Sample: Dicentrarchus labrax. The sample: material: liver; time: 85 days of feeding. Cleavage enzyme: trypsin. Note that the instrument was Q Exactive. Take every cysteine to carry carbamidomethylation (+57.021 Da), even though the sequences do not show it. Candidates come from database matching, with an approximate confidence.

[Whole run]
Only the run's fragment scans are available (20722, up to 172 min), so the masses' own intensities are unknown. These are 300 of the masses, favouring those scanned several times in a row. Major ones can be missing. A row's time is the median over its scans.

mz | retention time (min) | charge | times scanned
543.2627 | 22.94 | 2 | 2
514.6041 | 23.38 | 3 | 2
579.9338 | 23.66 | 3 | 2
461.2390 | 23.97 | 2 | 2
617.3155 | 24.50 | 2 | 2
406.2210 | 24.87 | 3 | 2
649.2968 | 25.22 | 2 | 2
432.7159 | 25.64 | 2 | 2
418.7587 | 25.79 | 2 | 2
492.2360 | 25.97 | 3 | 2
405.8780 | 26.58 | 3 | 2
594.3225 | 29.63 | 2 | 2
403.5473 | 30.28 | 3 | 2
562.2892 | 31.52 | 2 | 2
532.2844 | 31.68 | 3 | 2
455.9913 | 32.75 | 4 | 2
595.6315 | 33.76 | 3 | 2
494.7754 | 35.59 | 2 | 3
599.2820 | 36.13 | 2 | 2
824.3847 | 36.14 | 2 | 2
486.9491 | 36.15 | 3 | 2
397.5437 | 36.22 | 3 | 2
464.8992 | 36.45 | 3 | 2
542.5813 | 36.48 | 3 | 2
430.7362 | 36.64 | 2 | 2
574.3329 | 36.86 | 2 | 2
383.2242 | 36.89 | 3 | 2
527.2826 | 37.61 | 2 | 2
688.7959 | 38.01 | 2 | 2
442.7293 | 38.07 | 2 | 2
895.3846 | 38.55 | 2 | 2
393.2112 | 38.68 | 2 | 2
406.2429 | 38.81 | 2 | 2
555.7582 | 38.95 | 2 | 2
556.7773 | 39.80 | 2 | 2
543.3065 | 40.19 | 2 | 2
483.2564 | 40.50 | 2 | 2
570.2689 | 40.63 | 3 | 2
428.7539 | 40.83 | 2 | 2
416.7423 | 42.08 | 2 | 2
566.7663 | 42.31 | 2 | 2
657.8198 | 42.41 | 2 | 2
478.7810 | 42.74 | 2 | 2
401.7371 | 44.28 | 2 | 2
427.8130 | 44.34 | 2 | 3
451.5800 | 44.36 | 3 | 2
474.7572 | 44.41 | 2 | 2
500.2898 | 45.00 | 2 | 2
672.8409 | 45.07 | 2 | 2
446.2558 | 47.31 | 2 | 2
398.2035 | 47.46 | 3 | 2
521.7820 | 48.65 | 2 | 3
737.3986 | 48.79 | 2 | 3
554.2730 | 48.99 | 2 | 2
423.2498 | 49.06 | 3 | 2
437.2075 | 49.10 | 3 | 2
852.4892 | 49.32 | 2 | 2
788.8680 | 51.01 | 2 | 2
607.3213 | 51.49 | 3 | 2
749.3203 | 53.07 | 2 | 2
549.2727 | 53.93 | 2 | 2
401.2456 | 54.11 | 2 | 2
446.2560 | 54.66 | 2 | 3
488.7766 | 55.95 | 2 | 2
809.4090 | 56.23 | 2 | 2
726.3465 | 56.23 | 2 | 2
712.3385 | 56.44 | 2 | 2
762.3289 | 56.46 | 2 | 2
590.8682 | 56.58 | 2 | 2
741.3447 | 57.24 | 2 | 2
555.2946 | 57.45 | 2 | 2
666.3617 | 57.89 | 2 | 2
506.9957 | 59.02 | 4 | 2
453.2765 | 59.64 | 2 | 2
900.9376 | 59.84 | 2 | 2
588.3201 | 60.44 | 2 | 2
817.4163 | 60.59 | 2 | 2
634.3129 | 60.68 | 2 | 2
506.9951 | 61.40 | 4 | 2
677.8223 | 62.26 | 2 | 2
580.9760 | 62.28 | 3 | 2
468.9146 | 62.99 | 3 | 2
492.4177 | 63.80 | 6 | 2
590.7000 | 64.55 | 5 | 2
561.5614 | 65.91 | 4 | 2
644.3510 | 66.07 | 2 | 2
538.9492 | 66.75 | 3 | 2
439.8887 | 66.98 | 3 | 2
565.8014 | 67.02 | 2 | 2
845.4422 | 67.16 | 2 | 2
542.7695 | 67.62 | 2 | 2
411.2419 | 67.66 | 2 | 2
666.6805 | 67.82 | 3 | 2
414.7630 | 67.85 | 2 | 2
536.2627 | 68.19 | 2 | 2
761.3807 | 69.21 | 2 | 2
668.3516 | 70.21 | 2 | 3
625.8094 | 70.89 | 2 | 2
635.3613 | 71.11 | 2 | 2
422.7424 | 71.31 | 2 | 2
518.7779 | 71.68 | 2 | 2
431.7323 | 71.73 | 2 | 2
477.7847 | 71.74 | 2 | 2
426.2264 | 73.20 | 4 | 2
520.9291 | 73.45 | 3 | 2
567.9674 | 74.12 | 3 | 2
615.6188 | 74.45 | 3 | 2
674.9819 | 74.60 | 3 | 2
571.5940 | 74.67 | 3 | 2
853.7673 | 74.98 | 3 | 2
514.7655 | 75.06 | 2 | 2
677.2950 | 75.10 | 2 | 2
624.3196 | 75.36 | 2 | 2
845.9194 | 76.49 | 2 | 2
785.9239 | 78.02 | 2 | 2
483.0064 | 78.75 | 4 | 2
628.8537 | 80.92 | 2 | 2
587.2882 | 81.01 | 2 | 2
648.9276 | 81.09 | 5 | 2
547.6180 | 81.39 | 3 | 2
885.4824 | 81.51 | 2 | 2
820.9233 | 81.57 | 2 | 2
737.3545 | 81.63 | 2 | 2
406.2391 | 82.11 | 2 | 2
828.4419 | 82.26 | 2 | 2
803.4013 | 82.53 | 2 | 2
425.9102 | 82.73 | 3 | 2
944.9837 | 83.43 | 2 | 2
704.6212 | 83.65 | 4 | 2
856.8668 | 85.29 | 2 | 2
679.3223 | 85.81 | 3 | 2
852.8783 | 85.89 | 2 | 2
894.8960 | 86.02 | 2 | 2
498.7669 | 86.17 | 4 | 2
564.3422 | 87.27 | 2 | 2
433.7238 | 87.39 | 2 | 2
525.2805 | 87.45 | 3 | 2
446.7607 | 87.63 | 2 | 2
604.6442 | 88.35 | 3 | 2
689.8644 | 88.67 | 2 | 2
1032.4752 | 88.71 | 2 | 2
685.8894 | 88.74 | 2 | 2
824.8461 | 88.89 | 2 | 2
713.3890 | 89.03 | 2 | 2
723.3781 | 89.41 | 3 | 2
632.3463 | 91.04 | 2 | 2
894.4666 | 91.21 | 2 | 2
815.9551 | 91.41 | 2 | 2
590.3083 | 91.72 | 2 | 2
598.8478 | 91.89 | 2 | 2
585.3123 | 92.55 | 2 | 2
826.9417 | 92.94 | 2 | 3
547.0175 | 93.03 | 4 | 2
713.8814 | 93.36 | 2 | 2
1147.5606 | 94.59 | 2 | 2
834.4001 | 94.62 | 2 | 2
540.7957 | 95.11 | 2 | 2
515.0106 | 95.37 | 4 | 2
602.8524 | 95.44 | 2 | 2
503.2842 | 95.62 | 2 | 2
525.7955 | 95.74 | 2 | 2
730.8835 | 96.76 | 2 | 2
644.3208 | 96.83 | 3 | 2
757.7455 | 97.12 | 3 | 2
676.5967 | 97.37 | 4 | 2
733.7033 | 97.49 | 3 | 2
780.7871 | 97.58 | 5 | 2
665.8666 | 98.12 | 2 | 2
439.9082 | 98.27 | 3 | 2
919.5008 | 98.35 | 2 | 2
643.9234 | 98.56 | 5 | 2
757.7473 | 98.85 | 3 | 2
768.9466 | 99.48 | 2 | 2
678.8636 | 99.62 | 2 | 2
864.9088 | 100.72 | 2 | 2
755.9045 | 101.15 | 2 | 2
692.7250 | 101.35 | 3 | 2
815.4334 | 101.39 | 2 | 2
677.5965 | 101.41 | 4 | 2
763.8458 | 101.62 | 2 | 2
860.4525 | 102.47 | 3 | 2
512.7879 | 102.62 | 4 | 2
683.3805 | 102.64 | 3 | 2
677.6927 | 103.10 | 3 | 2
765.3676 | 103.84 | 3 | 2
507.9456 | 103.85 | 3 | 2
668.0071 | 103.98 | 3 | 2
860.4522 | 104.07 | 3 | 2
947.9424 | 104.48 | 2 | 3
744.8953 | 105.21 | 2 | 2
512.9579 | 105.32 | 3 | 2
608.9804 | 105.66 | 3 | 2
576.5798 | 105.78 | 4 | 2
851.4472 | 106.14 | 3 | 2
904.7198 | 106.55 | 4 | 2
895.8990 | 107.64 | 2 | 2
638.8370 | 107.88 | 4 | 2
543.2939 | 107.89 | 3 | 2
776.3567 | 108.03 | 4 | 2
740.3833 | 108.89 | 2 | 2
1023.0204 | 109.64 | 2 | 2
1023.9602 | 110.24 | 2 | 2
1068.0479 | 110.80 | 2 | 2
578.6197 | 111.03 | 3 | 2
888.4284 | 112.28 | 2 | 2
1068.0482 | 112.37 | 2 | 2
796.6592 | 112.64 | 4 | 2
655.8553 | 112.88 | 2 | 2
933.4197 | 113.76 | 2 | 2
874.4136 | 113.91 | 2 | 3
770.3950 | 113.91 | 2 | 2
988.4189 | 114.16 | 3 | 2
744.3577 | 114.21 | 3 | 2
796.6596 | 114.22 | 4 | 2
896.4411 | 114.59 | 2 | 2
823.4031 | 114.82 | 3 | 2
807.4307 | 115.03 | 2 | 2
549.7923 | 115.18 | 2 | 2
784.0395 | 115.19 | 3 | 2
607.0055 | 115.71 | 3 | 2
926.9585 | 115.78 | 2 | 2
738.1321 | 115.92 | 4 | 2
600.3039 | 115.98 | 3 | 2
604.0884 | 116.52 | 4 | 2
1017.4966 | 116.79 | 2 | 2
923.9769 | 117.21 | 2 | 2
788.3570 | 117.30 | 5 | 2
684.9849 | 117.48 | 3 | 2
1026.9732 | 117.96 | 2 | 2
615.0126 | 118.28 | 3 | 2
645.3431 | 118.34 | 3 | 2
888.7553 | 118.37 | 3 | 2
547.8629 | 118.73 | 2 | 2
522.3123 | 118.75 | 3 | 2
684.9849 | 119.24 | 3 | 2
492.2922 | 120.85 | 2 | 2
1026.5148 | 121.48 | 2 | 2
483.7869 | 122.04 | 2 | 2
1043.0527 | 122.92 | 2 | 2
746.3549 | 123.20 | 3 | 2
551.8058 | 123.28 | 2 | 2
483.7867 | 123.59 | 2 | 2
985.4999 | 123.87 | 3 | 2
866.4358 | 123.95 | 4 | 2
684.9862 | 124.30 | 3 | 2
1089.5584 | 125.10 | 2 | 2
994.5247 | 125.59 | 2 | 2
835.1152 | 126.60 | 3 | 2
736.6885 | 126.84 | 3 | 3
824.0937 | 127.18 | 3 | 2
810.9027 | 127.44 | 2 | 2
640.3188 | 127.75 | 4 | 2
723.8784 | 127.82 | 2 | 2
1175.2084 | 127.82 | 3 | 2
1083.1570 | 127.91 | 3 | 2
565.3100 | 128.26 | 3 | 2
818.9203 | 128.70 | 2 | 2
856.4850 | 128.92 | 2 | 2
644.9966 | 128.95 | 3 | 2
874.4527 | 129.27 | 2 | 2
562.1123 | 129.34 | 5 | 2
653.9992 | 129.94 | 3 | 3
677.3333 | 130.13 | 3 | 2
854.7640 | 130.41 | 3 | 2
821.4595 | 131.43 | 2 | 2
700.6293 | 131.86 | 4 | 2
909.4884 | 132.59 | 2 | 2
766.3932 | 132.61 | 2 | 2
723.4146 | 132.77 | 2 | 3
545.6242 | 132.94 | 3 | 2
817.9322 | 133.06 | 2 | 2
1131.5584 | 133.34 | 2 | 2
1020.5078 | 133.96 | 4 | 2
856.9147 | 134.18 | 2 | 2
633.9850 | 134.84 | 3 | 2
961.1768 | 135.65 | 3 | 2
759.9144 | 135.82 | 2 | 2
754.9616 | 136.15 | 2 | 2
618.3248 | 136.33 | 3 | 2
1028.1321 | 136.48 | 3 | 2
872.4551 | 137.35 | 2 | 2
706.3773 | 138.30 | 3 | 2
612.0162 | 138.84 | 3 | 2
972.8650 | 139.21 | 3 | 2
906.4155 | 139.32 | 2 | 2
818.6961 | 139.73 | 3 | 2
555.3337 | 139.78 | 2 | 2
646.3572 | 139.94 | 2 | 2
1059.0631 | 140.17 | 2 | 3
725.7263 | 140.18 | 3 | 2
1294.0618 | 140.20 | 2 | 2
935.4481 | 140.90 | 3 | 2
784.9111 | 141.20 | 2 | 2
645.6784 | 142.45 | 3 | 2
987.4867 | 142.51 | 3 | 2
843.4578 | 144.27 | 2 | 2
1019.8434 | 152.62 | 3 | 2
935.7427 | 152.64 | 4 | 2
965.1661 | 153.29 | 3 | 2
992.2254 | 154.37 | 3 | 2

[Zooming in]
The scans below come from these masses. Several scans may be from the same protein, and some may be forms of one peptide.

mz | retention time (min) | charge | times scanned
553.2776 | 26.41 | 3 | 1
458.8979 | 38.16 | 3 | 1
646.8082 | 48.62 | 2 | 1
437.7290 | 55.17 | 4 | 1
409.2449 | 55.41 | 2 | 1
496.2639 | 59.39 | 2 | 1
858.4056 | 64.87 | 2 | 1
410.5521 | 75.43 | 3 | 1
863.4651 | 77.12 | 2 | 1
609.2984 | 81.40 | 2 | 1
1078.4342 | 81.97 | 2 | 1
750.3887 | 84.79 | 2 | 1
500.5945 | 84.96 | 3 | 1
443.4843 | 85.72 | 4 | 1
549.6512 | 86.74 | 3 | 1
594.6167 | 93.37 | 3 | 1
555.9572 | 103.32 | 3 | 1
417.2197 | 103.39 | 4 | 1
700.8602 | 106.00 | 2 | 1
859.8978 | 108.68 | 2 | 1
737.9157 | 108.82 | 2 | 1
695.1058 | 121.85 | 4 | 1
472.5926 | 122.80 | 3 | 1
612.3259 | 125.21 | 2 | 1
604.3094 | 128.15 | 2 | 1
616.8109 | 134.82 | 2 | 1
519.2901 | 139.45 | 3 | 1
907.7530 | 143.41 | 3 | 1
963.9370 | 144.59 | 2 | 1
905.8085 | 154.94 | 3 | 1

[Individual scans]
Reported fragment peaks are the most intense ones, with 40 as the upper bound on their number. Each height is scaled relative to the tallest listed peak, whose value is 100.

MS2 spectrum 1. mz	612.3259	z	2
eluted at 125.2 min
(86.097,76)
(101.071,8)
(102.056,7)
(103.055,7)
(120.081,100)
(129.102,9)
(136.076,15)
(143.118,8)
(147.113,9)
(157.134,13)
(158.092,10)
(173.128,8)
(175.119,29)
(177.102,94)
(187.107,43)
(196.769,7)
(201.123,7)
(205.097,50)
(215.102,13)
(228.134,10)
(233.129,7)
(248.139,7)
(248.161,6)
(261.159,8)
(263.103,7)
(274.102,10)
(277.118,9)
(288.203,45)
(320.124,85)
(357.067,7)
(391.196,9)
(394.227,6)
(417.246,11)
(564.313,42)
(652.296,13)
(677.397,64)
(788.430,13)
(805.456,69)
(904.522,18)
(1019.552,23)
Peak assignments:
86.097: imm L/I
101.071: imm Q
102.056: imm E
120.081: imm F
158.092: y(1)-NH3
175.119: y(1)
177.102: a(2)
187.107: int DV-CO
205.097: b(2)
215.102: int DV
228.134: int VQ
261.159: int LF
263.103: int FD
277.118: int FE
288.203: y(2)
320.124: b(3)
394.227: y(6)-H2O++
417.246: y(3)
564.313: y(4)
677.397: y(5)
788.430: y(6)-NH3
805.456: y(6)
904.522: y(7)
1019.552: y(8)
ID: GFDVQLFEIR
ID confidence: secure, 99%
Alternatives: none in contention
Source protein: Kynurenine 3-monooxygenase (KMO, A0A8C4GT33)

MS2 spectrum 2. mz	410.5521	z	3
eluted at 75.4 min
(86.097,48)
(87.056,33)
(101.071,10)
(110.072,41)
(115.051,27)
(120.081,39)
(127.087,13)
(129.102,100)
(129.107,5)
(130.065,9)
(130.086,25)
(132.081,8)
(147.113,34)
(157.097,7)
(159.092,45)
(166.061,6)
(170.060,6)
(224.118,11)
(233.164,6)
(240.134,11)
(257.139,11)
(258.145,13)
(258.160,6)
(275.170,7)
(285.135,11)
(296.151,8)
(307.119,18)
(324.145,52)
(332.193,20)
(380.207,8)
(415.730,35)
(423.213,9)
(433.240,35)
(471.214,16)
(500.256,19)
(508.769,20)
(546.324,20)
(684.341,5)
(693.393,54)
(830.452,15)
Peak assignments:
86.097: imm L/I
87.056: a(2)
101.071: imm Q
110.072: imm H
115.051: b(2)
120.081: imm F
129.102: y(1)-H2O
130.086: y(1)-NH3
147.113: y(1)
157.097: int GV
159.092: imm W
257.139: int HF-CO
258.145: y(2)-NH3
275.170: y(2)
285.135: int HF
296.151: int WH-CO
324.145: int WH
332.193: y(3)
415.730: y(7)++
423.213: int VWH
433.240: y(4)
471.214: int WHF
500.256: y(8)-NH3++
508.769: y(8)++
546.324: y(5)
693.393: y(6)
830.452: y(7)
ID: GGVWHFLTGQK
ID confidence: secure, 99%
Alternatives: none in contention
Source protein: RPE-retinal G protein-coupled receptor (A0A8C4I909)

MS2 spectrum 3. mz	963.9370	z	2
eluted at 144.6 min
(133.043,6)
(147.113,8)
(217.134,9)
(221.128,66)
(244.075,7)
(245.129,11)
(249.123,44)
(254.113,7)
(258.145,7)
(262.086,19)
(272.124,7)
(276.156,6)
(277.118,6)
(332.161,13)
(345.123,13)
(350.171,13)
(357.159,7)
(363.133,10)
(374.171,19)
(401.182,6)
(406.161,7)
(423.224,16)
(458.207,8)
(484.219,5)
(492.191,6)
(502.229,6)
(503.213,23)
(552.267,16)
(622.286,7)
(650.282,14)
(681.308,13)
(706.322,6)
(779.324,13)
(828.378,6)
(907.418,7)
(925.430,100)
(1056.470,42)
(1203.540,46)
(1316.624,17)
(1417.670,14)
Peak assignments:
133.043: imm C(cam)
147.113: y(1)
217.134: int PF-CO
221.128: a(2)
244.075: int TC-H2O
245.129: int PF
249.123: b(2)
258.145: y(2)-H2O
262.086: int TC
276.156: y(2)
277.118: int FE
332.161: b(3)-H2O
345.123: int TCT-H2O
350.171: b(3)
363.133: int TCT
374.171: int PFE
406.161: int FEE
423.224: y(3)
492.191: b(4)-H2O
503.213: int PFEE
552.267: y(4)
650.282: int PFEEF
681.308: y(5)
706.322: b(6)-H2O
779.324: int PFEEFE
828.378: y(6)
907.418: y(7)-H2O
925.430: y(7)
1056.470: y(8)
1203.540: y(9)
1316.624: y(10)
1417.670: y(11)
ID: TFTCTLFMPFEEFEK
ID confidence: secure, 99%
Alternatives: none in contention
Source protein: Kynurenine 3-monooxygenase (KMO, A0A8C4GT33)

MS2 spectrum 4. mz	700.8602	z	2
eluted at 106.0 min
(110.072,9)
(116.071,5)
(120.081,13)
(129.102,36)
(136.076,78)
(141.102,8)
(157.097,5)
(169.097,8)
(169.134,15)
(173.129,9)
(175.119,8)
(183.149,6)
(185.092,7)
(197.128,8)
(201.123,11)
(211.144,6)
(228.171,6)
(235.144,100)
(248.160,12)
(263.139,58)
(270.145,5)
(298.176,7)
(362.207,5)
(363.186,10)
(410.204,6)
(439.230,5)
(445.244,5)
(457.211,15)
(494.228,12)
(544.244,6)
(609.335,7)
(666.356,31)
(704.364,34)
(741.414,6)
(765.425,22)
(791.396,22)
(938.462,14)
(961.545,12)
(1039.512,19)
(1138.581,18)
Peak assignments:
120.081: imm F
129.102: y(1)-H2O
136.076: imm Y
157.097: int SP-CO
173.129: int VT-CO
183.149: int PL-CO
185.092: int SP
201.123: int VT
211.144: int PL
235.144: a(2)
248.160: y(2)
263.139: b(2)
298.176: int SPL
362.207: b(3)
363.186: y(3)
445.244: b(4)-H2O
457.211: int PLMD
494.228: y(4)
704.364: y(6)
791.396: y(7)
938.462: y(8)
1039.512: y(9)
1138.581: y(10)
ID: YVVTFSPLMDTK
ID confidence: secure, 99%
Alternatives: none in contention
Source protein: Eukaryotic translation initiation factor 3 subunit B (EIF3B, A0A8C4FBR0)

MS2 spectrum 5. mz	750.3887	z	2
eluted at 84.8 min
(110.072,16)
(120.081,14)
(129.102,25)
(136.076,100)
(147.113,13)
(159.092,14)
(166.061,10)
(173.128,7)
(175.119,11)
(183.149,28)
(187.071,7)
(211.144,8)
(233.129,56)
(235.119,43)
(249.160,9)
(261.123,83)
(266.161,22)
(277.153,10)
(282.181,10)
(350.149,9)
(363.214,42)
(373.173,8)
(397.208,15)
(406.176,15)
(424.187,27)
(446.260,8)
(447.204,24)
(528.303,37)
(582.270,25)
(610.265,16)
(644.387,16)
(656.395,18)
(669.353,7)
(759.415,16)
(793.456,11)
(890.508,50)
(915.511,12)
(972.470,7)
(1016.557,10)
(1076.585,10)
Peak assignments:
110.072: imm H
136.076: imm Y
159.092: imm W
183.149: int PI-CO
187.071: int AD
211.144: int PI
233.129: a(2)
235.119: int PH
261.123: b(2)
266.161: int HK
282.181: int PIA
350.149: int YW
363.214: int PHK
397.208: int PIAD
406.176: b(3)-H2O
424.187: b(3)
447.204: int PYW
528.303: y(5)
582.270: a(4)
610.265: b(4)
644.387: int PHKPIA
656.395: y(6)
793.456: y(7)
890.508: y(8)
972.470: b(7)
1076.585: y(9)
ID: YPYWPHKPIADL
ID confidence: secure, 99%
Alternatives: none in contention
Source protein: ATP synthase subunit d, mitochondrial (atp5pd, A0A8P4KGJ6)

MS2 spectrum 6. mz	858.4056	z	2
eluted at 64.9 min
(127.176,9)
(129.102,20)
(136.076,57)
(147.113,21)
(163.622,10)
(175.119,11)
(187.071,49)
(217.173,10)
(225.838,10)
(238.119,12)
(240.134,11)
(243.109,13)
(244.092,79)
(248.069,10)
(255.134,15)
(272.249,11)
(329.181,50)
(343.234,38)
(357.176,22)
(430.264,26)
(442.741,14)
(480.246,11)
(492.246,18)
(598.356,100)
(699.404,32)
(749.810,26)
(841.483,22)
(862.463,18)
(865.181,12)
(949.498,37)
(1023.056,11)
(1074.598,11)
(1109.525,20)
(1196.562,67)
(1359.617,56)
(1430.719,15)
Peak assignments:
129.102: y(1)-H2O
136.076: imm Y
147.113: y(1)
187.071: b(2)
244.092: b(3)
248.069: int SC
329.181: a(4)
343.234: y(3)
357.176: b(4)
430.264: y(4)
598.356: y(6)
699.404: y(7)
862.463: y(8)
949.498: y(9)
1109.525: y(10)
1196.562: y(11)
1359.617: y(12)
ID: GEGLYSCSYTPASPVK
ID confidence: probable, 90%
Alternatives: none in contention
Source protein: Filamin B (flnbl, A0A8C4ELE5)

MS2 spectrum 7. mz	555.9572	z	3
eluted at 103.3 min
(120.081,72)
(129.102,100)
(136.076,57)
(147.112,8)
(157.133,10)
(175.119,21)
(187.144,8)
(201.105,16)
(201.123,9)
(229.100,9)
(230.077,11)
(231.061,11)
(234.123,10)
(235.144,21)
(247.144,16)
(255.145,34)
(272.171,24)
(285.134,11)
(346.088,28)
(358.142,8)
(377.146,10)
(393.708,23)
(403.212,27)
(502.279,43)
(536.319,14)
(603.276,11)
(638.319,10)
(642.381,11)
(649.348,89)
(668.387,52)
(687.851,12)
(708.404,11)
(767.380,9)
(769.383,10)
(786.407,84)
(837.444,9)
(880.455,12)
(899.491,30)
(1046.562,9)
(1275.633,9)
Peak assignments:
120.081: imm F
136.076: imm Y
175.119: y(1)
201.105: int MP-CO
229.100: int MP
230.077: int DN
247.144: int FV
255.145: y(2)-NH3
272.171: y(2)
285.134: int HF
377.146: int DNF
393.708: y(6)++
403.212: y(3)
502.279: y(4)
603.276: b(5)-NH3
638.319: y(10)++
649.348: y(5)
687.851: y(11)++
769.383: y(12)++
786.407: y(6)
880.455: b(7)
899.491: y(7)
1046.562: y(8)
1275.633: y(10)
ID: KYVDNFLHFVMPR
ID confidence: secure, 99%
Alternatives: none in contention
Source protein: Kynurenine 3-monooxygenase (KMO, A0A8C4GT33)

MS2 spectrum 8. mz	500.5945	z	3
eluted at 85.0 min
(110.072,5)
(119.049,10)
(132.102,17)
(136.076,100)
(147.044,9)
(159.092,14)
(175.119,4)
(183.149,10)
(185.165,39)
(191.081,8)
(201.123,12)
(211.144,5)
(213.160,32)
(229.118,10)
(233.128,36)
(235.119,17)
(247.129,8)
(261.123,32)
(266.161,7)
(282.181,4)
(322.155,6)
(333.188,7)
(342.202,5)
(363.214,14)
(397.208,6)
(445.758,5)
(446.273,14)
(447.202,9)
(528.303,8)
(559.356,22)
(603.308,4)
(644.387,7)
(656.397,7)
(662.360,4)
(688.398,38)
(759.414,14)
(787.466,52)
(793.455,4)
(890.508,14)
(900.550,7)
Same neutral mass as scan 5, at another charge and at about the same time. The peaks in common include scan 5's b(2), y(5), y(6), y(7) and y(8).
Peak assignments:
110.072: imm H
132.102: y(1)
136.076: imm Y
159.092: imm W
183.149: int PI-CO
211.144: int PI
229.118: y(2)-H2O
233.128: a(2)
235.119: int PH
247.129: y(2)
261.123: b(2)
266.161: int HK
282.181: int PIA
363.214: int PHK
397.208: int PIAD
445.758: y(8)++
447.202: int PYW
528.303: y(5)
644.387: int PHKPIA
656.397: y(6)
793.455: y(7)
890.508: y(8)
ID: YPYWPHKPIADL
ID confidence: secure, 99%
Alternatives: none in contention
Source protein: ATP synthase subunit d, mitochondrial (atp5pd, A0A8P4KGJ6)
Probably mixed in: VLVEILASR/2 at m/z 500.31, with y(1) 175.119, b(2) 213.160, y(3) 333.188, y(4) 446.273, y(5) 559.356, y(6) 688.398, y(7) 787.466, y(8) 900.550

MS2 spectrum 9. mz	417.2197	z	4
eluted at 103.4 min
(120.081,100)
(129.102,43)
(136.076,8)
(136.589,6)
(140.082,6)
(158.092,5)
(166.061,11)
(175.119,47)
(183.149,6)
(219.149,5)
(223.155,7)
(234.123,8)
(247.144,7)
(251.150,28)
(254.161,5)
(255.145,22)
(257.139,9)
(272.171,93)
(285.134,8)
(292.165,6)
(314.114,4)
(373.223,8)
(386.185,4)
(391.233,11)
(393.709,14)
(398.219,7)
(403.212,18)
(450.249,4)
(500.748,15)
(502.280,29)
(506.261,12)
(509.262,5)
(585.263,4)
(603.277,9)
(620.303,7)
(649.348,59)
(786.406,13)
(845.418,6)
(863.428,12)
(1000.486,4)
The same neutral mass as scan 7, at another charge and at about the same time. The peaks in common include scan 7's y(1), y(2), y(3), y(4), y(5), y(6) and y(6)++.
Peak assignments:
120.081: imm F
136.076: imm Y
136.589: y(2)++
158.092: y(1)-NH3
175.119: y(1)
219.149: int FV-CO
223.155: int LH-CO
247.144: int FV
251.150: int LH
254.161: y(2)-H2O
255.145: y(2)-NH3
257.139: int HF-CO
272.171: y(2)
285.134: int HF
292.165: b(2)
373.223: b(3)-H2O
386.185: y(3)-NH3
391.233: b(3)
393.709: y(6)++
398.219: int FLH
403.212: y(3)
450.249: y(7)++
500.748: b(8)-NH3++
502.280: y(4)
506.261: b(4)
509.262: b(8)++
603.277: b(5)-NH3
620.303: b(5)
649.348: y(5)
786.406: y(6)
863.428: b(7)-NH3
1000.486: b(8)-NH3
ID: KYVDNFLHFVMPR
ID confidence: secure, 99%
Alternatives: none in contention
Source protein: Kynurenine 3-monooxygenase (KMO, A0A8C4GT33)

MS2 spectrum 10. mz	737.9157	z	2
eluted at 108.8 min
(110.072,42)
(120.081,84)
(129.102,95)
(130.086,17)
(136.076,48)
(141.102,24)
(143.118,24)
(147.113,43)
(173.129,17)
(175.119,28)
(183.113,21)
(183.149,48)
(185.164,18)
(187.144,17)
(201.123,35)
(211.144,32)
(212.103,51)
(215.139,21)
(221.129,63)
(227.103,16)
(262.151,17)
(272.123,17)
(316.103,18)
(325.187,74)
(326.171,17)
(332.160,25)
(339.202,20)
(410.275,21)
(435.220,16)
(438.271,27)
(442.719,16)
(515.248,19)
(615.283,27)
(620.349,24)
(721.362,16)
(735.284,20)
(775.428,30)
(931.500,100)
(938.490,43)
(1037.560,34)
Peak assignments:
129.102: y(1)-H2O
130.086: y(1)-NH3
136.076: imm Y
147.113: y(1)
183.149: a(2)
211.144: b(2)
325.187: b(3)
410.275: a(4)
435.220: y(4)
438.271: b(4)
775.428: y(7)
938.490: y(8)
1037.560: y(9)
ID: LPNLVYLNLSSNK
ID confidence: secure, 99%
Alternatives: none in contention
Source protein: poly(A)-specific ribonuclease (A0A8C4GPI5)

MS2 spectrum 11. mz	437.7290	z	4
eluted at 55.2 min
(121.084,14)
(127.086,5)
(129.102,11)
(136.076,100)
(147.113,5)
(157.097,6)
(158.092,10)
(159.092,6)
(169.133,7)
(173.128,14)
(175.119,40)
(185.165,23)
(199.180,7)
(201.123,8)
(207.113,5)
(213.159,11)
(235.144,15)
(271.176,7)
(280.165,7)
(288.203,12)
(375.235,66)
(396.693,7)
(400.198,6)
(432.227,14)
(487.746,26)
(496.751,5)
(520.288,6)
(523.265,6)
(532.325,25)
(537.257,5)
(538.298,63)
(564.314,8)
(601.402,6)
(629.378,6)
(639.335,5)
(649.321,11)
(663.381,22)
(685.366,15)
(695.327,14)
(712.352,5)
Peak assignments:
136.076: imm Y
158.092: y(1)-NH3
173.128: int VT-CO
175.119: y(1)
201.123: int VT
235.144: a(2)
271.176: y(2)-NH3
288.203: y(2)
375.235: y(3)
396.693: b(7)++
400.198: b(3)
487.746: b(9)-H2O++
496.751: b(9)++
520.288: y(4)-H2O
523.265: b(10)-H2O++
537.257: b(4)
538.298: y(4)
685.366: y(5)
695.327: b(6)
ID: VYHHTGPVTAFYSLR
ID confidence: secure, 99%
Alternatives: none in contention
Source protein: Alanine--glyoxylate aminotransferase (A0A8C4I0Z6)

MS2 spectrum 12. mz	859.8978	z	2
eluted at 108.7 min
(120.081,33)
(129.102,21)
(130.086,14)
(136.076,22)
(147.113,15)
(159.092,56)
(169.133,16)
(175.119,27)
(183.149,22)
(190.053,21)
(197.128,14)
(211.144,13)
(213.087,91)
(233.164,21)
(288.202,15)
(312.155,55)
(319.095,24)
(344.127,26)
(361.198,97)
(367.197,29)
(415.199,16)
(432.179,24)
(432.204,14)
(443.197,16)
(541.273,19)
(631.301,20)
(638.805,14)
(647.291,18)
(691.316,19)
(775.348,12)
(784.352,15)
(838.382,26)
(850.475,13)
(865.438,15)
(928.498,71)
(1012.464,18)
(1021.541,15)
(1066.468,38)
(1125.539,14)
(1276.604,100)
Peak assignments:
120.081: imm F
159.092: imm W
169.133: a(2)
175.119: y(1)
183.149: int PI-CO
197.128: b(2)
211.144: int PI
213.087: int PD
312.155: b(3)
344.127: int PDM
361.198: y(2)
415.199: a(4)
443.197: b(4)
638.805: y(10)++
691.316: y(5)
838.382: y(6)
1066.468: y(8)
1276.604: y(10)
ID: VPDMPINNFSQDWR
ID confidence: secure, 99%
Alternatives: none in contention
Source protein: Filamin B (flnbl, A0A8C4ELE5)

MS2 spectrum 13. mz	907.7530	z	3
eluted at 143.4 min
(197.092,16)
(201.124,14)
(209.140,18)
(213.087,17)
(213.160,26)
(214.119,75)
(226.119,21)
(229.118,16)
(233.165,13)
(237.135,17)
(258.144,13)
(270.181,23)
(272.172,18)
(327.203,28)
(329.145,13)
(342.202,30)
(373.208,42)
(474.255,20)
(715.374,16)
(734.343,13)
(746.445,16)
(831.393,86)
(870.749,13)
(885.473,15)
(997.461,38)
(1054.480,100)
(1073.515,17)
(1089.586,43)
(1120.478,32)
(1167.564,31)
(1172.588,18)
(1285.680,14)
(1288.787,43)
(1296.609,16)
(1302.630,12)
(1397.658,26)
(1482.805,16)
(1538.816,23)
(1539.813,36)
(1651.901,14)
Peak assignments:
197.092: b(2)-NH3
214.119: b(2)
229.118: y(4)-NH3++
258.144: y(2)-H2O
327.203: b(3)
373.208: y(3)
474.255: y(4)
1120.478: y(9)
ID: VNLFTDFDKYMNISDEWETPEK
ID confidence: uncertain, 60%
Alternatives: none in contention
Source protein: Eukaryotic translation initiation factor 3 subunit B (EIF3B, A0A8C4FBR0), if the peptide is right

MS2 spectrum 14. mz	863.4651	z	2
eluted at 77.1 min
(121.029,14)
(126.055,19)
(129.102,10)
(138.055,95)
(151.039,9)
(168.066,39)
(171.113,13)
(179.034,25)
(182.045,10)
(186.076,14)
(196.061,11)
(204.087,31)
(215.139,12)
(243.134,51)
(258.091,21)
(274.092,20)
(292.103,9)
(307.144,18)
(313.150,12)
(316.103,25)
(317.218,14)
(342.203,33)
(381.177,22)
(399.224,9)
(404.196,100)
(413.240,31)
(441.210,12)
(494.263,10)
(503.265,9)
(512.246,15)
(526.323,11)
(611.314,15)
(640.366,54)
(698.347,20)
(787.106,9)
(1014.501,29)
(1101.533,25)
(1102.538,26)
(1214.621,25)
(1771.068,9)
Peak assignments:
129.102: y(1)-H2O
215.139: a(2)
243.134: b(2)
307.144: y(2)
313.150: int PSQ
342.203: b(3)
399.224: int EVAV
404.196: y(3)
413.240: b(4)
441.210: int PSQQ
503.265: y(4)
512.246: int PSQQA
611.314: int PSQQAV
1014.501: y(9)
1101.533: y(10)
1102.538: y(10) iso1
1214.621: y(11)
ID: LEVAVLSPSQQAVPCK
ID confidence: secure, 99%
Alternatives: none in contention
Source protein: Filamin B (flnbl, A0A8C4ELE5)

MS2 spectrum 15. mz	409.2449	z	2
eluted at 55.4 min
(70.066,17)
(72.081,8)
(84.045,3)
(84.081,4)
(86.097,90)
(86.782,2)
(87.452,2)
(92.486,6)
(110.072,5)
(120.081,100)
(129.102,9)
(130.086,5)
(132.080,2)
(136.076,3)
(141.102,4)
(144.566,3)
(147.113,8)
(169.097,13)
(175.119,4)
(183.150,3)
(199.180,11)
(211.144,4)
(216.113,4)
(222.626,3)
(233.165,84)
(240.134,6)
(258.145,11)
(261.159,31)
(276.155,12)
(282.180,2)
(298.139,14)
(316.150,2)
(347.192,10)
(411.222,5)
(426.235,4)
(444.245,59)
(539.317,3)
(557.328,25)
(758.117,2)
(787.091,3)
Peak assignments:
70.066: imm P
84.045: imm E-H2O
84.081: imm K-NH3
86.097: imm L/I
120.081: imm F
129.102: y(1)-H2O
130.086: y(1)-NH3
141.102: int PA-CO
147.113: y(1)
169.097: int PA
183.150: int IP-CO
211.144: int IP
222.626: y(4)++
233.165: a(2)
258.145: y(2)-H2O
261.159: b(2)
276.155: y(2)
282.180: int IPA
298.139: int PAE
347.192: y(3)
411.222: int IPAE
426.235: y(4)-H2O
444.245: y(4)
539.317: y(5)-H2O
557.328: y(5)
ID: FIIPAEK
ID confidence: secure, 99%
Alternatives: none in contention
Source protein: Kynurenine 3-monooxygenase (KMO, A0A8C4GT33)

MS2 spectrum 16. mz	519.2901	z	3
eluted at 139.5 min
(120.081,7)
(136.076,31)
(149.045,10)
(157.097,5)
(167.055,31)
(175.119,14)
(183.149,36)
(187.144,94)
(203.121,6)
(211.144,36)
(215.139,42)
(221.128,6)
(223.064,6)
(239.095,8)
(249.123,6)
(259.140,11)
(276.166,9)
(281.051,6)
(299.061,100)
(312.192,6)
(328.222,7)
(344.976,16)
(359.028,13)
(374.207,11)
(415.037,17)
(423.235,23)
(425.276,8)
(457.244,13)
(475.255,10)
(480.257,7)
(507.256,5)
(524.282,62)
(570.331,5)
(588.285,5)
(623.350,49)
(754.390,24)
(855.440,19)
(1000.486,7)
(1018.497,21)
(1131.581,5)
Peak assignments:
120.081: imm F
136.076: imm Y
175.119: y(1)
183.149: int IP-CO
187.144: a(2)
211.144: int IP
215.139: b(2)
221.128: int TF-CO
249.123: int TF
259.140: y(2)-NH3
276.166: y(2)
328.222: b(3)
374.207: int PLY
423.235: y(3)
425.276: b(4)
475.255: int PLYT
507.256: y(4)-NH3
524.282: y(4)
623.350: y(5)
754.390: y(6)
855.440: y(7)
1000.486: y(8)-H2O
1018.497: y(8)
1131.581: y(9)
ID: TIIPLYTMVTFTR
ID confidence: secure, 99%
Alternatives: none in contention
Source protein: Kynurenine 3-monooxygenase (KMO, A0A8C4GT33)

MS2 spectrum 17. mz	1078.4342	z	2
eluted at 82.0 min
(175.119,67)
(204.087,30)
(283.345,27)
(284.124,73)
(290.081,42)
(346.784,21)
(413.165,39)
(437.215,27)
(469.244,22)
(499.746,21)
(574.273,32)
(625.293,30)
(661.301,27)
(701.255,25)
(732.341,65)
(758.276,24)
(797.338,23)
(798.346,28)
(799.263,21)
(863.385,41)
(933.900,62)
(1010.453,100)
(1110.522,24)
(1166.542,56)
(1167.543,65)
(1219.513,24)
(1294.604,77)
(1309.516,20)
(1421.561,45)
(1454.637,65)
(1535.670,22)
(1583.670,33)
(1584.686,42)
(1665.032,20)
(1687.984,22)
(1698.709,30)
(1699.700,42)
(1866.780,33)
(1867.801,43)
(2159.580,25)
Peak assignments:
175.119: y(1)
284.124: int PAD
290.081: b(2)
413.165: int PADE
437.215: y(3)
574.273: y(4)
661.301: y(5)
732.341: y(6)
863.385: y(7)
933.900: y(17)++
1010.453: y(8)
1166.542: y(10)
1167.543: y(10) iso1
1294.604: y(12)
1454.637: y(13)
1583.670: y(14)
1584.686: y(14) iso1
1698.709: y(15)
1699.700: y(15) iso1
1866.780: y(17)
ID: ECPADECGAGVFMASHFDR
ID confidence: secure, 99%
Alternatives: none in contention
Source protein: Ubiquitin-ribosomal protein eS31 fusion protein (rps27a, A0A8C4H2N0)

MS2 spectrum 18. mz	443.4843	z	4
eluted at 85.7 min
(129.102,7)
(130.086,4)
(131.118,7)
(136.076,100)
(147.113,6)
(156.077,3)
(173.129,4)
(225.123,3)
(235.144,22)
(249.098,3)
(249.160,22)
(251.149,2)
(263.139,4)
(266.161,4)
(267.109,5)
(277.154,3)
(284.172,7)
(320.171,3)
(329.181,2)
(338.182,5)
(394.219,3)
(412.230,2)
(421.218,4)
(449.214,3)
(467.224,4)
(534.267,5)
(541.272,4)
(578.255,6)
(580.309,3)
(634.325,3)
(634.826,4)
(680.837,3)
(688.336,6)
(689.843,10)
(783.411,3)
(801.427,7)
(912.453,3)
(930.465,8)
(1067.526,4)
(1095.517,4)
Peak assignments:
129.102: y(1)-H2O
130.086: y(1)-NH3
136.076: imm Y
147.113: y(1)
235.144: a(2)
249.098: int HE-H2O
249.160: int YL-CO
251.149: int LH
263.139: b(2)
266.161: y(2)-H2O
267.109: int HE
277.154: int YL
284.172: y(2)
320.171: int SLH-H2O
329.181: int LQS
338.182: int SLH
394.219: y(3)-H2O
412.230: y(3)
467.224: int SLHE
534.267: y(8)++
541.272: y(4)
634.325: y(10)++
634.826: y(10)++ iso1
688.336: y(5)
689.843: y(11)-NH3++
783.411: y(6)-H2O
801.427: y(6)
912.453: y(7)-H2O
930.465: y(7)
1067.526: y(8)
ID: VYLQSLHELFEQHK
ID confidence: secure, 99%
Alternatives: none in contention
Source protein: Acyltransferase (mogat3a, A0A8P4KJZ7)

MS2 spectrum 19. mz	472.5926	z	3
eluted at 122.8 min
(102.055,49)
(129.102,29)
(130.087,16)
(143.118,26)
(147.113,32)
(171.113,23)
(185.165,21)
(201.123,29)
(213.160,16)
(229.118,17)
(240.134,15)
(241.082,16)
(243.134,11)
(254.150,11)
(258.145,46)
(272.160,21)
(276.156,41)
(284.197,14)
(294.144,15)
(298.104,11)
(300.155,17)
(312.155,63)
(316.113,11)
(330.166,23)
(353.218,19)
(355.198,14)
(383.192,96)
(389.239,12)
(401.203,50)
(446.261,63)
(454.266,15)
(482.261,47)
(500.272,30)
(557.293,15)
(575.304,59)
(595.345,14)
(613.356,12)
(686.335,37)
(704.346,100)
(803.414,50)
Peak assignments:
102.055: a(1)
129.102: y(1)-H2O
130.087: y(1)-NH3
143.118: int AV-CO
147.113: y(1)
171.113: int AV
185.165: int VL-CO
201.123: int SL
213.160: int VL
229.118: int VE
243.134: int LE
254.150: int SLA-H2O
258.145: y(2)-H2O
272.160: int SLA
276.156: y(2)
284.197: int LAV
298.104: int EEG-H2O
300.155: int EGL
312.155: b(3)-H2O
316.113: int EEG
330.166: b(3)
383.192: b(4)-H2O
389.239: y(3)
401.203: b(4)
446.261: y(4)
482.261: b(5)-H2O
500.272: b(5)
557.293: y(5)-H2O
575.304: y(5)
595.345: b(6)-H2O
613.356: b(6)
686.335: y(6)-H2O
704.346: y(6)
803.414: y(7)
ID: ESLAVLVEEGLEK
ID confidence: secure, 99%
Alternatives: none in contention
Source protein: Alanine--glyoxylate aminotransferase (A0A8C4I0Z6)

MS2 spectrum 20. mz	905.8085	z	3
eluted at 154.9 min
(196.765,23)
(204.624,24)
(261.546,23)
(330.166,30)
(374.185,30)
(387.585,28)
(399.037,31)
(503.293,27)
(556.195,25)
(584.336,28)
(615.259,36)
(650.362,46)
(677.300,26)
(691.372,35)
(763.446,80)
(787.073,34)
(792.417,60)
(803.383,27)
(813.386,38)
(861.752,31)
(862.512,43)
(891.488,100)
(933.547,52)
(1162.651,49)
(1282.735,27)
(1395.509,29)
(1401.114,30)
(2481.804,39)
Peak assignments:
615.259: b(6)
691.372: y(7)
792.417: y(8)
813.386: b(8)
891.488: y(9)
ID: DPTSDVVVNICGILNNLVTSSSLAAR
ID confidence: uncertain, 60%
Alternatives: none in contention
Source protein: Plakophilin-3 (A0A8C4FFY5), if the peptide is right

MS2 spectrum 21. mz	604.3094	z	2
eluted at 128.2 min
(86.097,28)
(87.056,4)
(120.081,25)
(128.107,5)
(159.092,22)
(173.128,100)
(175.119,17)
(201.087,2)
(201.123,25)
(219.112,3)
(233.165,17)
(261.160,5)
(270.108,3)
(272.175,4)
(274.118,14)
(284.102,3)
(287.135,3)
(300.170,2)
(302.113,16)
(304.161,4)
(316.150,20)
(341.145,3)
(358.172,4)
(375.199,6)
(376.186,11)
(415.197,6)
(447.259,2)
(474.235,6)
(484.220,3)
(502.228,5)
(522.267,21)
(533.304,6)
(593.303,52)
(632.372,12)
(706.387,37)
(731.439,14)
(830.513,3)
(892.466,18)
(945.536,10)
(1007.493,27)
Peak assignments:
86.097: imm L/I
120.081: imm F
159.092: imm W
173.128: a(2)
175.119: y(1)
201.087: int AE
201.123: b(2)
219.112: int AF
272.175: int WL-CO
274.118: int DW-CO
287.135: y(2)-NH3
300.170: int WL
302.113: int DW
304.161: y(2)
316.150: b(3)
358.172: y(3)-NH3
375.199: y(3)
415.197: int IDW
474.235: a(4)
484.220: b(4)-H2O
502.228: b(4)
522.267: y(4)
593.303: y(5)
706.387: y(6)
892.466: y(7)
1007.493: y(8)
ID: SIDWLAFAER
ID confidence: secure, 99%
Alternatives: none in contention
Source protein: ATP synthase subunit d, mitochondrial (atp5pd, A0A8P4KGJ6)
Probably mixed in: FLDVVVSALSR/2 at m/z 603.35, with b(2) 261.160, b(3) 376.186, y(5) 533.304, y(6) 632.372, y(7) 731.439, y(8) 830.513, y(9) 945.536

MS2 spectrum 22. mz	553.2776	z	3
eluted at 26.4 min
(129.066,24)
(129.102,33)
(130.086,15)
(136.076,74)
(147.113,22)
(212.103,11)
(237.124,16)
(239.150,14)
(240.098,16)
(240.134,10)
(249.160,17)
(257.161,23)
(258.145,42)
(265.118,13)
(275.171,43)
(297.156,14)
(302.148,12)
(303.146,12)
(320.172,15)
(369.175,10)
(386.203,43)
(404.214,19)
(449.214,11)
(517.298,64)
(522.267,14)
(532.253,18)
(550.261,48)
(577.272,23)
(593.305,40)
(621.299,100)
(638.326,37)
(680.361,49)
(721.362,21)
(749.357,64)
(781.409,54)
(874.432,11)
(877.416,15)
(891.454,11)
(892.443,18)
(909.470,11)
Peak assignments:
129.102: y(1)-H2O
130.086: y(1)-NH3
136.076: imm Y
147.113: y(1)
237.124: int TY-CO
257.161: y(2)-H2O
258.145: y(2)-NH3
265.118: int TY
275.171: y(2)
302.148: b(5)-H2O++
303.146: b(2)-NH3
320.172: b(2)
386.203: y(3)-H2O
404.214: y(3)
449.214: b(3)
517.298: y(4)
522.267: a(4)
532.253: b(4)-H2O
550.261: b(4)
593.305: a(5)
621.299: b(5)
680.361: y(5)
721.362: a(6)
749.357: b(6)
781.409: y(6)
877.416: b(7)
891.454: y(7)-H2O
892.443: y(7)-NH3
909.470: y(7)
ID: YRETAQQTYLEQK
ID confidence: secure, 99%
Alternatives: none in contention
Source protein: Eukaryotic translation initiation factor 3 subunit B (EIF3B, A0A8C4FBR0)

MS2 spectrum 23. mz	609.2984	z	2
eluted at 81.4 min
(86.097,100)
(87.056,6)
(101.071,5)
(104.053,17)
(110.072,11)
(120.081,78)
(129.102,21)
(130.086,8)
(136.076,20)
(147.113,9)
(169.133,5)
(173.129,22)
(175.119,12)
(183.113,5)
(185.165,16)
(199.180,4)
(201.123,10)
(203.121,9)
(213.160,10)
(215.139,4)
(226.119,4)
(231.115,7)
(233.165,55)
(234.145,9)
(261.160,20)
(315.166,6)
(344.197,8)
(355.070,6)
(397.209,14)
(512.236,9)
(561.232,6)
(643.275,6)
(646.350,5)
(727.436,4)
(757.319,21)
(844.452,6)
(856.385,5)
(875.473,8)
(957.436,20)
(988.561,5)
Peak assignments:
86.097: imm L/I
87.056: imm N
104.053: imm M
120.081: imm F
129.102: y(1)-H2O
130.086: y(1)-NH3
136.076: imm Y
147.113: y(1)
173.129: int TV-CO
183.113: int TV-H2O
201.123: int TV
233.165: a(2)
234.145: y(2)
261.160: b(2)
315.166: int TVN
344.197: b(3)-H2O
397.209: y(3)
512.236: y(4)
643.275: y(5)
757.319: y(6)
856.385: y(7)
957.436: y(8)
ID: LFTVNMDYSK
ID confidence: secure, 99%
Alternatives: none in contention
Source protein: Cytochrome c oxidase subunit NDUFA4 (A0A8C4F918)

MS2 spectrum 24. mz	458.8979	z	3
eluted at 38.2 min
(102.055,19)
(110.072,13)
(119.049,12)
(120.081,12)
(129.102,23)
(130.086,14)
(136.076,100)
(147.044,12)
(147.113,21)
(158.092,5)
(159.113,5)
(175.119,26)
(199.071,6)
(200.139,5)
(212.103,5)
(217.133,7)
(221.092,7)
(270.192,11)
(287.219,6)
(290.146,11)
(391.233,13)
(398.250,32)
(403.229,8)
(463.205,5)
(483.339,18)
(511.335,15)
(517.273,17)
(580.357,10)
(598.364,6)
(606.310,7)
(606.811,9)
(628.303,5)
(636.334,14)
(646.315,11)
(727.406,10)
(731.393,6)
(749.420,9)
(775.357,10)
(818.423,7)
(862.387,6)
Peak assignments:
110.072: imm H
120.081: imm F
129.102: y(1)-H2O
130.086: y(1)-NH3
136.076: imm Y
147.113: y(1)
212.103: int PN
221.092: b(2)
391.233: y(3)
517.273: y(5)-H2O
606.310: y(12)++
606.811: y(12)++ iso1
636.334: y(6)
749.420: y(7)
ID: YGGPNHITGSPFK
ID confidence: secure, 99%
Alternatives: none in contention
Source protein: Filamin B (flnbl, A0A8C4ELE5)

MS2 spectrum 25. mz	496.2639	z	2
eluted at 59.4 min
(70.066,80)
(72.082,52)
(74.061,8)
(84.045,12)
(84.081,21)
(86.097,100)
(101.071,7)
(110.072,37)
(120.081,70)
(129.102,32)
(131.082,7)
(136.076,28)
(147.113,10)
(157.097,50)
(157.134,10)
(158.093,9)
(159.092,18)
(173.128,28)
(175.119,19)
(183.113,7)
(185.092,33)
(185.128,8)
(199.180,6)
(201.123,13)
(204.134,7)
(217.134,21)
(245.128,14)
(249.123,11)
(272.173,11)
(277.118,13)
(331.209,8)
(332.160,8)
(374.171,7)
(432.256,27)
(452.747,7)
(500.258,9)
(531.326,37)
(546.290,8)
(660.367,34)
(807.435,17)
Peak assignments:
70.066: imm P
72.082: imm V
74.061: imm T
84.045: imm E-H2O
120.081: imm F
157.097: a(2)
158.093: y(1)-NH3
173.128: int VT-CO
175.119: y(1)
183.113: int VT-H2O
185.092: b(2)
201.123: int VT
217.134: int PF-CO
245.128: int PF
249.123: int FE-CO
277.118: int FE
331.209: y(3)
332.160: b(3)
374.171: int PFE
432.256: y(4)
452.747: y(8)++
531.326: y(5)
660.367: y(6)
807.435: y(7)
ID: SPFEVTVGR
ID confidence: secure, 99%
Alternatives: none in contention
Source protein: Filamin B (flnbl, A0A8C4ELE5)

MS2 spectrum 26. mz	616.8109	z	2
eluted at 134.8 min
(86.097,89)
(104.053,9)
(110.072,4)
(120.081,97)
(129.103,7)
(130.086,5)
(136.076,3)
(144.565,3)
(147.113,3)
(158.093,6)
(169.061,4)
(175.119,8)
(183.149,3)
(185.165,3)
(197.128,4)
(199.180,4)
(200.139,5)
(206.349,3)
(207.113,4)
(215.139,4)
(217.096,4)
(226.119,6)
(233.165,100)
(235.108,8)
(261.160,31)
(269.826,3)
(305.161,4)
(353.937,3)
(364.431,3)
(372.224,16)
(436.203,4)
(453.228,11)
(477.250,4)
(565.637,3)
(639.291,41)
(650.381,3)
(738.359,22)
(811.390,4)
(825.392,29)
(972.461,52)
Peak assignments:
86.097: imm L/I
104.053: imm M
120.081: imm F
158.093: y(1)-NH3
175.119: y(1)
207.113: int FS-CO
217.096: int FS-H2O
233.165: a(2)
235.108: int FS
261.160: b(2)
305.161: y(2)-NH3
436.203: y(3)-NH3
453.228: y(3)
477.250: b(4)-H2O
639.291: y(5)
738.359: y(6)
825.392: y(7)
972.461: y(8)
ID: FIFSVGEMFR
ID confidence: secure, 99%
Alternatives: none in contention
Source protein: Cytochrome P450 family 27 subfamily A member 3 (A0A8C4FEL1)

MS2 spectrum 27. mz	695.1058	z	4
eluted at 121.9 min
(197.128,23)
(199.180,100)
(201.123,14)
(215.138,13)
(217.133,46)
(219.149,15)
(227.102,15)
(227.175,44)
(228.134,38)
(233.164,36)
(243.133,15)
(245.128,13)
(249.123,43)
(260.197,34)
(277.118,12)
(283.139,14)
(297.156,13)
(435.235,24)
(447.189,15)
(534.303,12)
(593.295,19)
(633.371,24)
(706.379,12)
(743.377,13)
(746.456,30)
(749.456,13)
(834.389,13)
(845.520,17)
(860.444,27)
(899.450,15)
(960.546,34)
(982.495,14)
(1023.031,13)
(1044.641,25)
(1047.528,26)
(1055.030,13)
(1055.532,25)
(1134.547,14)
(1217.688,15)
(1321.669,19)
Peak assignments:
199.180: a(2)
227.175: b(2)
260.197: y(2)
283.139: int ANP
447.189: int IMSD
593.295: y(5)
706.379: y(6)
960.546: b(10)-H2O
982.495: y(8)
1023.031: y(18)-CH4SO++
1055.030: y(18)++
1055.532: y(18)++ iso1
1321.669: y(11)
ID: ILEAGANPVIGHM[Oxidation]HPEIFEIMSDIK
ID confidence: probable, 90%
Alternatives: none in contention
Source protein: Alanine--glyoxylate aminotransferase (A0A8C4I0Z6)
Probably mixed in: GLSGLDVLVVYPR/2 at m/z 694.40, with y(3) 435.235, y(4) 534.303, y(5) 633.371, y(6) 746.456, y(7) 845.520, y(11) 1217.688

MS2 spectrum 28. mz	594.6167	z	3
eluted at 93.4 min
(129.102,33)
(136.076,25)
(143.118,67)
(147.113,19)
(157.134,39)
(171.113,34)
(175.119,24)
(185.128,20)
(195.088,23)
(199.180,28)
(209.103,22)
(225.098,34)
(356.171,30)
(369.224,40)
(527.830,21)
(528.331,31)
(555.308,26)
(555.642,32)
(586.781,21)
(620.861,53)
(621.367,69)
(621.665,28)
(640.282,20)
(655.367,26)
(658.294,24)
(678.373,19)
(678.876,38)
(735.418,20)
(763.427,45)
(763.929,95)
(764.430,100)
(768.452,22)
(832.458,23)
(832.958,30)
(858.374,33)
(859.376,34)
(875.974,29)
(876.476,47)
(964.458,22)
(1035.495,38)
Peak assignments:
129.102: y(1)-H2O
136.076: imm Y
143.118: a(2)
147.113: y(1)
171.113: b(2)
586.781: y(10)++
964.458: y(8)
1035.495: y(9)
ID: VAEYFHACLENMGLK
ID confidence: probable, 90%
Alternatives: none in contention
Source protein: Alanine--glyoxylate aminotransferase (A0A8C4I0Z6)
Probably mixed in: FAHTNSEALLQSHGIDGEGVILFRPPR/5 at m/z 593.11, with y(1) 175.119, b(3) 356.171, y(3) 369.224, b(6) 658.294, b(8) 858.374

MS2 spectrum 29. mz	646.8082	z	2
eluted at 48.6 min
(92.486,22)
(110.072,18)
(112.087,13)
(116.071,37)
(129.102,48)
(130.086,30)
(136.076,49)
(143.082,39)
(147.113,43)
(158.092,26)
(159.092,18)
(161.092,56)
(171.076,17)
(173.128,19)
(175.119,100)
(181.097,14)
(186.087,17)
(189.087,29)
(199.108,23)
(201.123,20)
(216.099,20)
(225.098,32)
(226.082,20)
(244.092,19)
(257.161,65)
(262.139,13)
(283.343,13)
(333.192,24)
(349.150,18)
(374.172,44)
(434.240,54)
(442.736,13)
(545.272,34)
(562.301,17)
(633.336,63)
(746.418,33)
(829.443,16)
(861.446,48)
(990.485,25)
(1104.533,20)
Peak assignments:
129.102: y(1)-H2O
130.086: y(1)-NH3
147.113: y(1)
159.092: imm W
161.092: a(2)
171.076: b(2)-H2O
189.087: b(2)
216.099: int NE-CO
226.082: int NE-H2O
244.092: int NE
333.192: y(2)
434.240: y(3)
545.272: y(4)-NH3
562.301: y(4)
633.336: y(5)
746.418: y(6)
861.446: y(7)
990.485: y(8)
1104.533: y(9)
ID: TSNEDLAQTWK
ID confidence: secure, 99%
Alternatives: none in contention
Source protein: Nuclear protein localization protein 4 homolog (nploc4, A0A8P4G364)

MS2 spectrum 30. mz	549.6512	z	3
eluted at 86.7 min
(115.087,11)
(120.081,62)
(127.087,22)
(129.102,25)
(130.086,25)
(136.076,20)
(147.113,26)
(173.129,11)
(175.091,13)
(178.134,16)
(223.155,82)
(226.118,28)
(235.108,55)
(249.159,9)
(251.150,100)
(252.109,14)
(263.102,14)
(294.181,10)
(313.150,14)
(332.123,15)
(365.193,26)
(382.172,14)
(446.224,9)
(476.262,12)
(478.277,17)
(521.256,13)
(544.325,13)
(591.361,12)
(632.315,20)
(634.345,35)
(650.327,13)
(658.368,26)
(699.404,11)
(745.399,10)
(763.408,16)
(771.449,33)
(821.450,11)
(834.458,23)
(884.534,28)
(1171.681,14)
Peak assignments:
120.081: imm F
129.102: y(1)-H2O
130.086: y(1)-NH3
147.113: y(1)
223.155: a(2)
226.118: int PQ
251.150: b(2)
252.109: int NH
294.181: y(2)
313.150: int PQS
365.193: int LNH
476.262: b(4)
478.277: int LLNH
544.325: y(4)
632.315: b(6)-H2O
650.327: b(6)
658.368: y(5)
745.399: b(7)-H2O
763.408: b(7)
771.449: y(6)
884.534: y(7)
1171.681: y(10)
ID: HLPQSSLLLNHLFK
ID confidence: secure, 99%
Alternatives: none in contention
Source protein: Transmembrane protein 214 (tmem214, A0A8C4DE24)

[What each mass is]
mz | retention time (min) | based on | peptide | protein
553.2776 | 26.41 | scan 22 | YRETAQQTYLEQK | EIF3B
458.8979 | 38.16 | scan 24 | YGGPNHITGSPFK | flnbl
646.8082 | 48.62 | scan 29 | TSNEDLAQTWK | nploc4
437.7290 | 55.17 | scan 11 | VYHHTGPVTAFYSLR | Alanine--glyoxylate aminotransferase (A0A8C4I0Z6)
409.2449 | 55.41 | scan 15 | FIIPAEK | KMO
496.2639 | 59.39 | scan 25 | SPFEVTVGR | flnbl
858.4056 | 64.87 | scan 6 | GEGLYSCSYTPASPVK | flnbl
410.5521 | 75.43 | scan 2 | GGVWHFLTGQK | RPE-retinal G protein-coupled receptor (A0A8C4I909)
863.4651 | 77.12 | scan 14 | LEVAVLSPSQQAVPCK | flnbl
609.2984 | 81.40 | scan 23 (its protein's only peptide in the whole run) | LFTVNMDYSK | Cytochrome c oxidase subunit NDUFA4 (A0A8C4F918) (rests on one peptide)
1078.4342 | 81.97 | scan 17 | ECPADECGAGVFMASHFDR | rps27a
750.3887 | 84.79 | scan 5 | YPYWPHKPIADL | atp5pd
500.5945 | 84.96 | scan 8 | YPYWPHKPIADL | atp5pd
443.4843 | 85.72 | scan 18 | VYLQSLHELFEQHK | mogat3a
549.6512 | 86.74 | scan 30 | HLPQSSLLLNHLFK | tmem214
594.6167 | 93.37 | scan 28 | VAEYFHACLENMGLK | Alanine--glyoxylate aminotransferase (A0A8C4I0Z6)
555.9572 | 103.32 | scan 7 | KYVDNFLHFVMPR | KMO
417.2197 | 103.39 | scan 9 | KYVDNFLHFVMPR | KMO
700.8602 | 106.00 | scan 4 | YVVTFSPLMDTK | EIF3B
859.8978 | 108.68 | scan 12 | VPDMPINNFSQDWR | flnbl
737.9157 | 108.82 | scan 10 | LPNLVYLNLSSNK | poly(A)-specific ribonuclease (A0A8C4GPI5)
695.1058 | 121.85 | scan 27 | ILEAGANPVIGHM[Oxidation]HPEIFEIMSDIK | Alanine--glyoxylate aminotransferase (A0A8C4I0Z6)
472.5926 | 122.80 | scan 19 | ESLAVLVEEGLEK | Alanine--glyoxylate aminotransferase (A0A8C4I0Z6)
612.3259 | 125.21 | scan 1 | GFDVQLFEIR | KMO
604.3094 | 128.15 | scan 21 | SIDWLAFAER | atp5pd
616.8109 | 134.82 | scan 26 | FIFSVGEMFR | Cytochrome P450 family 27 subfamily A member 3 (A0A8C4FEL1)
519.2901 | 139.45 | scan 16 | TIIPLYTMVTFTR | KMO
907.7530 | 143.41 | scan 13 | VNLFTDFDKYMNISDEWETPEK (uncertain) | EIF3B, if the peptide is right
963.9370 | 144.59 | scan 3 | TFTCTLFMPFEEFEK | KMO
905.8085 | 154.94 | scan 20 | DPTSDVVVNICGILNNLVTSSSLAAR (uncertain) | Plakophilin-3 (A0A8C4FFY5), if the peptide is right

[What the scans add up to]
- Scans 1, 3, 7, 9, 15 and 16: 5 peptides of Kynurenine 3-monooxygenase (KMO, A0A8C4GT33). These scans cover residues 39-48, 240-254, 401-426 and 472-478 of its 489 residues.
- Scans 4 and 22: 2 peptides of Eukaryotic translation initiation factor 3 subunit B (EIF3B, A0A8C4FBR0). These scans cover residues 254-265 and 627-639 of its 680 residues. Scan 13 may belong here too.
- Scans 5, 8 and 21: 2 peptides of ATP synthase subunit d, mitochondrial (atp5pd, A0A8P4KGJ6). These scans cover residues 10-19 and 150-161 of its 161 residues.
- Scans 6, 12, 14, 24 and 25: 5 peptides of Filamin B (flnbl, A0A8C4ELE5). These scans cover residues 152-165, 536-544, 699-714, 971-986 and 2467-2479 of its 2615 residues.
- Scans 11, 19, 27 and 28: 4 peptides of Alanine--glyoxylate aminotransferase (A0A8C4I0Z6). These scans cover residues 63-87, 286-313 and 321-335 of its 419 residues.